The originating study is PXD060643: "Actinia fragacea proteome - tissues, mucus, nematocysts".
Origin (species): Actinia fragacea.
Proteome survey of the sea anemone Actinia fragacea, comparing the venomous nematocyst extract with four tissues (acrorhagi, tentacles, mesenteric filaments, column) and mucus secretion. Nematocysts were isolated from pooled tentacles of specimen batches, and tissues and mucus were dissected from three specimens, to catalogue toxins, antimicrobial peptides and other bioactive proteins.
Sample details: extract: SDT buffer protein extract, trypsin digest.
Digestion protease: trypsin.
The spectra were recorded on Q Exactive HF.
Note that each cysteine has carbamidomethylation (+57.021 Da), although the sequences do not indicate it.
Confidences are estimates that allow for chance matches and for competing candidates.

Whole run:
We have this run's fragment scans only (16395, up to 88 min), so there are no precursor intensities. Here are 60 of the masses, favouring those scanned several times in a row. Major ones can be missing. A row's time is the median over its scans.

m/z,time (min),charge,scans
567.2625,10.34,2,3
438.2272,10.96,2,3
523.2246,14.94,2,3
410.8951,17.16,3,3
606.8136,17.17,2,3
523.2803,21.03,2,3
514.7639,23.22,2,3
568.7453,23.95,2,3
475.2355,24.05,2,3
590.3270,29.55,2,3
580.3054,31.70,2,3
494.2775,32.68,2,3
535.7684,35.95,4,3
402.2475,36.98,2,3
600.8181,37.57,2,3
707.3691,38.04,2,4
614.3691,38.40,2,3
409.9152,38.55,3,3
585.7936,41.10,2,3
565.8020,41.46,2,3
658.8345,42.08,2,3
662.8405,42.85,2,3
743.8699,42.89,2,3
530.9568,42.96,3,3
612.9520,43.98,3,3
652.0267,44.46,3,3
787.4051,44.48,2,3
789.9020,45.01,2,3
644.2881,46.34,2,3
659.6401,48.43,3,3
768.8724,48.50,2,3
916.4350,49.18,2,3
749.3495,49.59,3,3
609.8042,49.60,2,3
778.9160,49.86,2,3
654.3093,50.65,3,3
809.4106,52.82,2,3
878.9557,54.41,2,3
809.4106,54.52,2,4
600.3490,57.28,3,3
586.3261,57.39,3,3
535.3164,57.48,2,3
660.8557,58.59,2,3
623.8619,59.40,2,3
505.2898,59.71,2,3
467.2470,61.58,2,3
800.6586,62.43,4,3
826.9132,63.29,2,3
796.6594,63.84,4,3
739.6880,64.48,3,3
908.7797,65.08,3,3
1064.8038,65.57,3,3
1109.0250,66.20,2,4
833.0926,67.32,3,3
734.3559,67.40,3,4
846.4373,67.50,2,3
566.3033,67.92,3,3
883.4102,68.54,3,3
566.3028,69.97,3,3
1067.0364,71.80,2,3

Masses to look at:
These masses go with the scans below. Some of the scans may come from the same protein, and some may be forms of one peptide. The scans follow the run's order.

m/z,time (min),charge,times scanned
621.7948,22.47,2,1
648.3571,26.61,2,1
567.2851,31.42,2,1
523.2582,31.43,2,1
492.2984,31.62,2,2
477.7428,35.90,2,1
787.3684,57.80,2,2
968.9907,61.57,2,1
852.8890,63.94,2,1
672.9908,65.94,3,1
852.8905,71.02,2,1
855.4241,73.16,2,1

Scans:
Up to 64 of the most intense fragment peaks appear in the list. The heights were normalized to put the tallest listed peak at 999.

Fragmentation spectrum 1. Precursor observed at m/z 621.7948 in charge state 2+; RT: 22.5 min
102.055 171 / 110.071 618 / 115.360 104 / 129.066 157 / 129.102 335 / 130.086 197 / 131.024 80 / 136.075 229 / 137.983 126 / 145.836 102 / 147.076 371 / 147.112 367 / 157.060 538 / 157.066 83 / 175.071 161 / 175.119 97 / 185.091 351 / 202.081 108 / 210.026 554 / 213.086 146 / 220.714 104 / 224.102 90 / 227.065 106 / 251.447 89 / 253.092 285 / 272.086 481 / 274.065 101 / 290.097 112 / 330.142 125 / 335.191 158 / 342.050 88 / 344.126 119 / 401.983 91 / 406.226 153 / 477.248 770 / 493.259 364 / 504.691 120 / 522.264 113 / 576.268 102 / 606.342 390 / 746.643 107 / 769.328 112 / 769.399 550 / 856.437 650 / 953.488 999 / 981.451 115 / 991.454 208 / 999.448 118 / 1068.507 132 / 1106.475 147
Annotation: 147.112 [y1], 335.191 [y3], 406.226 [y4], 493.259 [y5], 606.342 [y6], 769.399 [y7], 856.437 [y8], 953.488 [y9], 477.248 [y9^2], 1068.507 [y10], 175.071 [b2], 290.097 [b3], 129.102 [y1-18], 130.086 [y1-17], 157.060 [b2-18], 272.086 [b3-18], 147.076 [a2], 185.091 [int(PS)], 213.086 [int(DP)], 136.075 [imm Y]
Best match: SSDPSYLSATSK
P(correct): 0.99
Protein: Alpha-N-acetylglucosaminidase (LOC116304740, A0A6P8IWN3, Actinia tenebrosa)

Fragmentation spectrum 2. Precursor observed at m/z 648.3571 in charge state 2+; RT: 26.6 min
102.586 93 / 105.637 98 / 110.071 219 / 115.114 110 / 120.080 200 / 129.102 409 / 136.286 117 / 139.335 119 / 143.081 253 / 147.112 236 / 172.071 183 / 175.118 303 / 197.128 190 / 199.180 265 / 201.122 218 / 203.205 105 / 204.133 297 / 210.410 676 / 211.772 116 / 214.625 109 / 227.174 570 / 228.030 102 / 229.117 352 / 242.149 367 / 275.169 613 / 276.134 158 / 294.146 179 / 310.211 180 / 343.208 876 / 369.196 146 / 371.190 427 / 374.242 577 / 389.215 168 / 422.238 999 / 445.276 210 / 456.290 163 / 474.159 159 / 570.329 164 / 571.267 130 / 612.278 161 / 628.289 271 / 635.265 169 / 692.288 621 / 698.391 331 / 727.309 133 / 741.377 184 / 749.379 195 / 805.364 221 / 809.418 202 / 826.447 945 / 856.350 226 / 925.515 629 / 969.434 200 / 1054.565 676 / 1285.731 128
Annotation: 175.118 [y1], 343.208 [y3], 456.290 [y4], 570.329 [y5], 698.391 [y6], 826.447 [y7], 925.515 [y8], 1054.565 [y9], 143.081 [b2], 242.149 [b3], 371.190 [b4], 809.418 [y7-17]
Best match: AAVEVQQNIPAR
P(correct): 0.99
Protein: Uncharacterized protein LOC116298081 (LOC116298081, A0A6P8IAN1, Actinia tenebrosa)

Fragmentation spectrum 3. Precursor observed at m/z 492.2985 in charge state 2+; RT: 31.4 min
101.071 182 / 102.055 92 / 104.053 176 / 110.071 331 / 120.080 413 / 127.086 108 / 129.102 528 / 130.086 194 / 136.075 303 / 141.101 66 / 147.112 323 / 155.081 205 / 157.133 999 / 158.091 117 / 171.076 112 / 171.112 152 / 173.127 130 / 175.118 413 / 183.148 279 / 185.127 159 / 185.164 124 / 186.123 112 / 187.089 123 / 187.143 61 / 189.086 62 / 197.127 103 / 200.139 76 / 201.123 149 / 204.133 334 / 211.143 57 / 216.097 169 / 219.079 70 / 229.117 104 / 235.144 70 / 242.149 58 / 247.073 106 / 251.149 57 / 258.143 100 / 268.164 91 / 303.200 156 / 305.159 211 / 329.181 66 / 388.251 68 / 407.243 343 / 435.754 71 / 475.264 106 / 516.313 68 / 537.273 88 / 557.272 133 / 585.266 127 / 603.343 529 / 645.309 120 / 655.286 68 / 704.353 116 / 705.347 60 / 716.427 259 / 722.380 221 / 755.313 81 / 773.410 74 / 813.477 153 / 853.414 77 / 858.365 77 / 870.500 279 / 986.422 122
Annotation: 147.112 [y1], 388.251 [y3], 516.313 [y4], 603.343 [y5], 716.427 [y6], 813.477 [y7], 407.243 [y7^2], 870.500 [y8], 435.754 [y8^2], 171.112 [b2], 268.164 [b3], 129.102 [y1-18], 130.086 [y1-17], 258.143 [y2-17], 329.181 [int(LSQ)], 101.071 [imm Q]
Best match: IGPLSQIQK
P(correct): 0.99
Protein: Uncharacterized protein LOC116302998 (LOC116302998, A0A6P8IMP5, Actinia tenebrosa)

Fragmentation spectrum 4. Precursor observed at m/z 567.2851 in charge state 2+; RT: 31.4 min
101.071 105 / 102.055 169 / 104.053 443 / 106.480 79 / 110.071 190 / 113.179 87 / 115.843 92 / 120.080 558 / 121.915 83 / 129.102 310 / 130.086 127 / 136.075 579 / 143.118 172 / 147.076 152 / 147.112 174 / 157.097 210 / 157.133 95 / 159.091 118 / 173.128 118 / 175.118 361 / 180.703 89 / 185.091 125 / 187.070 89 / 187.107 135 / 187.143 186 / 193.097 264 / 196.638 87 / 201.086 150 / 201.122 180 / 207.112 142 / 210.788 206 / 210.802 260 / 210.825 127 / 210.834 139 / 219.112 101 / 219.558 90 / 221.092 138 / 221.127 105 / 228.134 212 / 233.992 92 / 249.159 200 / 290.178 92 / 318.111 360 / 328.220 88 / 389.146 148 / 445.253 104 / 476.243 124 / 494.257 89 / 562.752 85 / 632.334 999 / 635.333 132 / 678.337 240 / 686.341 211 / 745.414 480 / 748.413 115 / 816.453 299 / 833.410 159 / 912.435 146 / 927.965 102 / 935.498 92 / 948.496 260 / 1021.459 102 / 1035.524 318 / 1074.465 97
Annotation: 175.118 [y1], 476.243 [y4], 632.334 [y6], 745.414 [y7], 816.453 [y8], 187.070 [b2], 318.111 [b3], 389.146 [b4], 102.055 [imm E], 104.053 [imm M]
Best match: ADMAIGVETAR
P(correct): 0.99
Protein: Medium-chain specific acyl-CoA dehydrogenase, mitochondrial (LOC116293802, A0A6P8HX40, Actinia tenebrosa)

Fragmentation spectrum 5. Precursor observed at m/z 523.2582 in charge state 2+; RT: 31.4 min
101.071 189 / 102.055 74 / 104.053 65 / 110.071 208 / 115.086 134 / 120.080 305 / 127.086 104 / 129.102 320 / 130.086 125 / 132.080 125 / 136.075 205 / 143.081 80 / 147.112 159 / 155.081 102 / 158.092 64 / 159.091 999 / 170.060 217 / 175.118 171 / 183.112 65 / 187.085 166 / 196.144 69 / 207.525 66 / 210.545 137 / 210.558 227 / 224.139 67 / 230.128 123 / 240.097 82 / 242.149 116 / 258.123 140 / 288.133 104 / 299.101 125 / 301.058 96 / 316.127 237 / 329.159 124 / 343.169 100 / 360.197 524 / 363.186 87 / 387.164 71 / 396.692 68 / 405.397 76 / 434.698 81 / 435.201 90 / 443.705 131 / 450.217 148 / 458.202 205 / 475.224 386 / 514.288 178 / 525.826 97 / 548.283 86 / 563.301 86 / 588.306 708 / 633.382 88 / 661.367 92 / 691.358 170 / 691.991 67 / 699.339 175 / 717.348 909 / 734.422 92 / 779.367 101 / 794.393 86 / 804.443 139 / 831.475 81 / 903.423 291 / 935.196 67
Annotation: 175.118 [y1], 360.197 [y3], 475.224 [y4], 588.306 [y5], 717.348 [y6], 903.423 [y7], 143.081 [b2], 329.159 [b3], 458.202 [b4], 158.092 [y1-17], 343.169 [y3-17], 699.339 [y6-18], 443.705 [y7-17^2], 115.086 [a2], 230.128 [int(AW-28)], 258.123 [int(AW)], 288.133 [int(WE-28)], 316.127 [int(WE)], 387.164 [int(AWE)], 101.071 [imm Q], 102.055 [imm E], 159.091 [imm W]
Best match: AAWEIDQGR
P(correct): 0.99
Protein: Medium-chain specific acyl-CoA dehydrogenase, mitochondrial (LOC116293802, A0A6P8HX40, Actinia tenebrosa)

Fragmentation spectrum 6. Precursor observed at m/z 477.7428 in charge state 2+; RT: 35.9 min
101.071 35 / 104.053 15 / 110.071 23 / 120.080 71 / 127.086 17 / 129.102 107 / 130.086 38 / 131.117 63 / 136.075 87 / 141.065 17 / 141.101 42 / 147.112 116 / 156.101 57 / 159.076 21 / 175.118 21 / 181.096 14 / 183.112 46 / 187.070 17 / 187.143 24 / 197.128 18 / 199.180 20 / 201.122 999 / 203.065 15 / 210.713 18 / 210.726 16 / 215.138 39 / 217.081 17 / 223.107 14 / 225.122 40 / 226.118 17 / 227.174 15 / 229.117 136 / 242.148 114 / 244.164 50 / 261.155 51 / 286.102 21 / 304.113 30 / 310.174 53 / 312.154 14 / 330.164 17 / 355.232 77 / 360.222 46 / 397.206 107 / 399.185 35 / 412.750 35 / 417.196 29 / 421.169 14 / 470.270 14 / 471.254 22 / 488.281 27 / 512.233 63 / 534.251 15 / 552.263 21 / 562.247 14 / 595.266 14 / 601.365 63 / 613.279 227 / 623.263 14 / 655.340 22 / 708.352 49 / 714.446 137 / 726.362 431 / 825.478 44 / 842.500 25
Annotation: 147.112 [y1], 310.174 [y2], 397.206 [y3], 512.233 [y4], 613.279 [y5], 726.362 [y6], 229.117 [b2], 129.102 [y1-18], 130.086 [y1-17], 595.266 [y5-18], 708.352 [y6-18], 201.122 [a2], 187.143 [int(LT-28)], 197.128 [int(LT-18)], 199.180 [int(IL-28)], 203.065 [int(DS)], 215.138 [int(LT)], 217.081 [int(TD)], 227.174 [int(IL)], 286.102 [int(TDS-18)], 304.113 [int(TDS)], 312.154 [int(LTD-18)], 330.164 [int(LTD)], 417.196 [int(LTDS)], 136.075 [imm Y]
Best match: DILTDSYK
P(correct): 0.99
Protein: Translationally-controlled tumor protein homolog (LOC116291963, A0A6P8HQX1, Actinia tenebrosa)

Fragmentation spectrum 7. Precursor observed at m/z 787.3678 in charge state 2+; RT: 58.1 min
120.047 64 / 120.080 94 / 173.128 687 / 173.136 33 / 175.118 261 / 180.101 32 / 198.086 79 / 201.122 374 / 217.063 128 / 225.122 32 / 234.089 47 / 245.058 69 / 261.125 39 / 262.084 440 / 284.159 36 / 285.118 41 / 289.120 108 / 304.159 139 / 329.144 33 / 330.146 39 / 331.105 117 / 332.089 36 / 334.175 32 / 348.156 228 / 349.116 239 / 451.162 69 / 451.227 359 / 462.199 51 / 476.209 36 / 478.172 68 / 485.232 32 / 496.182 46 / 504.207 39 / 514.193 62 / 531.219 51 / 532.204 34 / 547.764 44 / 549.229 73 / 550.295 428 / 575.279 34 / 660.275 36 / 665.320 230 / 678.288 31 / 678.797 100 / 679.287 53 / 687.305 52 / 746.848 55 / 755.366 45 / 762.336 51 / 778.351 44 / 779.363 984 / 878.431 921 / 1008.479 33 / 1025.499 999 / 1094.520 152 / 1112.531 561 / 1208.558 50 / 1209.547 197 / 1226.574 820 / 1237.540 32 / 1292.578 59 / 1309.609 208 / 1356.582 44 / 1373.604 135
Annotation: 175.118 [y1], 304.159 [y2], 451.227 [y3], 550.295 [y4], 665.320 [y5], 779.363 [y6], 878.431 [y7], 1025.499 [y8], 1112.531 [y9], 1226.574 [y10], 1373.604 [y11], 687.305 [y11^2], 201.122 [b2], 348.156 [b3], 462.199 [b4], 549.229 [b5], 762.336 [y6-17], 1008.479 [y8-17], 1094.520 [y9-18], 547.764 [y9-18^2], 1208.558 [y10-18], 1209.547 [y10-17], 1309.609 [y11-64], 1356.582 [y11-17], 678.797 [y11-17^2], 284.159 [b3-64], 330.146 [b3-18], 485.232 [b5-64], 531.219 [b5-18], 532.204 [b5-17], 678.288 [b6-18], 173.128 [a2], 755.366 [parent-64^2], 234.089 [int(M(ox)N-28)], 261.125 [int(IM(ox))], 262.084 [int(M(ox)N)], 329.144 [int(VND)], 331.105 [int(M(ox)NS-18)], 334.175 [int(SFV)], 349.116 [int(M(ox)NS)], 476.209 [int(FVND)], 496.182 [int(M(ox)NSF)], 120.080 [imm F]
Best match: SIM(ox)NSFVNDVFER
P(correct): 0.99
Protein: Histone H4 (LOC116289407, A0A6P8H706, Actinia tenebrosa)

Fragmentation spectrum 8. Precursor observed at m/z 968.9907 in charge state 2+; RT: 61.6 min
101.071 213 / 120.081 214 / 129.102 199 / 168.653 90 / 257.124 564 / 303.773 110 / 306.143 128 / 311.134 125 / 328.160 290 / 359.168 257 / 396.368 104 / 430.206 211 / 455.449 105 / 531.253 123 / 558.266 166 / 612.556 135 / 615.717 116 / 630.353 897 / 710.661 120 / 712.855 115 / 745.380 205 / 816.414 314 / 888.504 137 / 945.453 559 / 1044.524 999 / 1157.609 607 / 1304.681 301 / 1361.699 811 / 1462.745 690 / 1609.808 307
Annotation: 630.353 [y6], 745.380 [y7], 816.414 [y8], 945.453 [y9], 1044.524 [y10], 1157.609 [y11], 1304.681 [y12], 1361.699 [y13], 1462.745 [y14], 1609.808 [y15], 257.124 [b3], 328.160 [b4], 311.134 [b4-17], 558.266 [b6-18], 101.071 [a2], 306.143 [int(FTG)], 120.081 [imm F]
Best match: AGQAFTGFIVEADSPGITR
P(correct): 0.99
Protein: Medium-chain specific acyl-CoA dehydrogenase, mitochondrial (LOC116293802, A0A6P8HX40, Actinia tenebrosa)

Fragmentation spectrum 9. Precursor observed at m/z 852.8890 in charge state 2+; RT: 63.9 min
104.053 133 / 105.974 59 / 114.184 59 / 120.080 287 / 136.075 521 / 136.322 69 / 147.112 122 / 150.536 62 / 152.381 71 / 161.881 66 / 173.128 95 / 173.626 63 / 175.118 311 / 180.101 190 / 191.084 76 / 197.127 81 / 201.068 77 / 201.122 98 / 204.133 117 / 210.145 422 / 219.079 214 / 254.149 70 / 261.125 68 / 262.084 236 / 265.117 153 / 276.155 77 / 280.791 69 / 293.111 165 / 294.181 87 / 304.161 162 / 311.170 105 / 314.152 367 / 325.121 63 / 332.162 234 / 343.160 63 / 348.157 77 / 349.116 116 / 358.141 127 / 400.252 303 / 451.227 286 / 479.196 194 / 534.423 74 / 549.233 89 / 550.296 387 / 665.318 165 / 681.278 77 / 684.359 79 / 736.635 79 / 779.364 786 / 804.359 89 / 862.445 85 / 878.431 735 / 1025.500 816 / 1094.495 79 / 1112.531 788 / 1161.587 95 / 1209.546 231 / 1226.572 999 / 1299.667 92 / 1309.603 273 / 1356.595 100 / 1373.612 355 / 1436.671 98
Relative to scan 7, this peptide measures about 131.04 Da heavier. Recurring here: scan 7's y4, y5, y6, y7, y8, y9, y10 and y11. Moved by the same mass: that scan's b2 to 332.162 (b3 here), b3 to 479.196 (b4 here).
Annotation: 175.118 [y1], 304.161 [y2], 451.227 [y3], 550.296 [y4], 665.318 [y5], 779.364 [y6], 878.431 [y7], 1025.500 [y8], 1112.531 [y9], 1226.572 [y10], 1373.612 [y11], 219.079 [b2], 332.162 [b3], 479.196 [b4], 1209.546 [y10-17], 1309.603 [y11-64], 201.068 [b2-18], 314.152 [b3-18], 191.084 [a2], 173.128 [int(SI-28)], 201.122 [int(SI)], 261.125 [int(IM(ox))], 262.084 [int(M(ox)N)], 348.157 [int(SIM(ox))], 349.116 [int(M(ox)NS)], 104.053 [imm M], 120.080 [imm F]
Best match: MSIM(ox)NSFVNDVFER
P(correct): 0.99
Protein: Histone H4 (LOC116289407, A0A6P8H706, Actinia tenebrosa)

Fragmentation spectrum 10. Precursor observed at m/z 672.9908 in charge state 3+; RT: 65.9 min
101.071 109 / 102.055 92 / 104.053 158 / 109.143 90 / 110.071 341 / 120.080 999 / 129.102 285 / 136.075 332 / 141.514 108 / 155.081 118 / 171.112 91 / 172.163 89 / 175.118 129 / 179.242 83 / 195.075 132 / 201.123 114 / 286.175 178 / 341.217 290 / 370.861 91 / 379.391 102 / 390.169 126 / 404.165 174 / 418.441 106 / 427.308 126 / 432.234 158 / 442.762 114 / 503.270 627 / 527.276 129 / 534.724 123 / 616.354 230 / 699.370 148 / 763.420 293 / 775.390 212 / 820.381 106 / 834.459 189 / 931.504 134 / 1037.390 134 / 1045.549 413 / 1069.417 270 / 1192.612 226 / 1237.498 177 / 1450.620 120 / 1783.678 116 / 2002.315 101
Annotation: 175.118 [y1], 432.234 [y3], 503.270 [y4], 616.354 [y5], 763.420 [y6], 834.459 [y7], 931.504 [y8], 1045.549 [y10], 1192.612 [y11], 404.165 [b7-18^2], 1069.417 [b10-17], 534.724 [b10-18^2], 1237.498 [b12-17], 101.071 [a1], 155.081 [int(GP)], 102.055 [imm E], 110.071 [imm H], 120.080 [imm F]
Best match: QEDLDSHFGGPAFLAWAR
P(correct): 0.99
Protein: Alpha-N-acetylglucosaminidase (LOC116304740, A0A6P8IWN3, Actinia tenebrosa)

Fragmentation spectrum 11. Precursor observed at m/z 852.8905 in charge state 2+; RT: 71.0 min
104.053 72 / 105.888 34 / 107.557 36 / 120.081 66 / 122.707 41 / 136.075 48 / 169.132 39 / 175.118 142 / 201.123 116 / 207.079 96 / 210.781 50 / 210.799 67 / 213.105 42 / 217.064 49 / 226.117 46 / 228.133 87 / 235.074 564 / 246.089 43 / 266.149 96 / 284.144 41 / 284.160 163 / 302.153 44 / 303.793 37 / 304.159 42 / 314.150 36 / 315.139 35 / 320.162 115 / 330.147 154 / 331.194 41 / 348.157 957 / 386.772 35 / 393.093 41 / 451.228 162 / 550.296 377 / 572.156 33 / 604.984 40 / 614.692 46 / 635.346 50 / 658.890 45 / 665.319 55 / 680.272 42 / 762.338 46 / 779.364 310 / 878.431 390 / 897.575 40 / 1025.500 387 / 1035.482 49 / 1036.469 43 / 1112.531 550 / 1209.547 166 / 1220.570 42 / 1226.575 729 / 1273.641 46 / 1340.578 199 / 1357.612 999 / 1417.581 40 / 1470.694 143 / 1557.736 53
Same precursor as scan 9, but 7 min later. A modification may sit on another residue here, which would move the fragments between the two sites. Recurring here: that scan's y3, y4, y5, y6, y7, y8, y9 and y10.
Annotation: 175.118 [y1], 304.159 [y2], 451.228 [y3], 550.296 [y4], 665.319 [y5], 779.364 [y6], 878.431 [y7], 1025.500 [y8], 1112.531 [y9], 1226.575 [y10], 1357.612 [y11], 1470.694 [y12], 1557.736 [y13], 235.074 [b2], 348.157 [b3], 680.272 [b6], 762.338 [y6-17], 1209.547 [y10-17], 1340.578 [y11-17], 217.064 [b2-18], 284.160 [b3-64], 330.147 [b3-18], 207.079 [a2], 320.162 [a3], 201.123 [int(SI)], 246.089 [int(MN)], 104.053 [imm M], 120.081 [imm F]
Best match: M(ox)SIMNSFVNDVFER
P(correct): 0.99
Protein: Histone H4 (LOC116289407, A0A6P8H706, Actinia tenebrosa)

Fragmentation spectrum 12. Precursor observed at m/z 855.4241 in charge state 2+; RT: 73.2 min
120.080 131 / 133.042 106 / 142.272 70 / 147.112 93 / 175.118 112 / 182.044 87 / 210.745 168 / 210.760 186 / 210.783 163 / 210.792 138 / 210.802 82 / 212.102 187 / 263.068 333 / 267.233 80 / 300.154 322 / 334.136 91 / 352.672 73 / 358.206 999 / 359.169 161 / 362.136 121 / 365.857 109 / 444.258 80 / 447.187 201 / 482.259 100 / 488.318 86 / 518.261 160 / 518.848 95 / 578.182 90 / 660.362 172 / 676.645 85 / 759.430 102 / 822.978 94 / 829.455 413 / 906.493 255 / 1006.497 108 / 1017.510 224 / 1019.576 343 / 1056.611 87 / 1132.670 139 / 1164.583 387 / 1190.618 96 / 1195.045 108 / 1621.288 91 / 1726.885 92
Annotation: 175.118 [y1], 488.318 [y4], 660.362 [y6], 759.430 [y7], 906.493 [y8], 1019.576 [y9], 1132.670 [y10], 578.182 [b5], 120.080 [imm F], 133.042 [imm C(cam)]
Best match: DSSCQILFVGDSLIR
P(correct): 0.90
Protein: Platelet-activating factor acetylhydrolase IB subunit gamma-like (LOC116299901, A0A6P8I8T8, Actinia tenebrosa)

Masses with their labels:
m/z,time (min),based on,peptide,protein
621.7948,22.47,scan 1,SSDPSYLSATSK,Alpha-N-acetylglucosaminidase (A0A6P8IWN3)
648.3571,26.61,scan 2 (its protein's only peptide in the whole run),AAVEVQQNIPAR,Uncharacterized protein LOC116298081 (A0A6P8IAN1) (rests on one peptide)
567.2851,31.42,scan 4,ADMAIGVETAR,"Medium-chain specific acyl-CoA dehydrogenase, mitochondrial (A0A6P8HX40)"
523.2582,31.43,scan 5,AAWEIDQGR,"Medium-chain specific acyl-CoA dehydrogenase, mitochondrial (A0A6P8HX40)"
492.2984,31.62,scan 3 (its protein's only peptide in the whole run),IGPLSQIQK,Uncharacterized protein LOC116302998 (A0A6P8IMP5) (rests on one peptide)
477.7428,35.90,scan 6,DILTDSYK,Translationally-controlled tumor protein homolog (A0A6P8HQX1)
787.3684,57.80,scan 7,SIM(ox)NSFVNDVFER,Histone H4 (A0A6P8H706)
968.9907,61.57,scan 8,AGQAFTGFIVEADSPGITR,"Medium-chain specific acyl-CoA dehydrogenase, mitochondrial (A0A6P8HX40)"
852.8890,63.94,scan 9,MSIM(ox)NSFVNDVFER,Histone H4 (A0A6P8H706)
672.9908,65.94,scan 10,QEDLDSHFGGPAFLAWAR,Alpha-N-acetylglucosaminidase (A0A6P8IWN3)
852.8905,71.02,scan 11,M(ox)SIMNSFVNDVFER,Histone H4 (A0A6P8H706)
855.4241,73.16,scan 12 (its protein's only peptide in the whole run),DSSCQILFVGDSLIR,Platelet-activating factor acetylhydrolase IB subunit gamma-like (A0A6P8I8T8) (rests on one peptide)

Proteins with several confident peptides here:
- Scans 1 and 10: 2 peptides of Alpha-N-acetylglucosaminidase (LOC116304740, A0A6P8IWN3, Actinia tenebrosa). These scans cover residues 208-225 and 344-355 of its 763 residues.
- Scans 4, 5 and 8: 3 peptides of Medium-chain specific acyl-CoA dehydrogenase, mitochondrial (LOC116293802, A0A6P8HX40, Actinia tenebrosa). These scans cover residues 224-242, 333-343 and 349-357 of its 433 residues.
- Scans 7, 9 and 11: 2 peptides of Histone H4 (LOC116289407, A0A6P8H706, Actinia tenebrosa). These scans cover residues 160-173 of its 226 residues.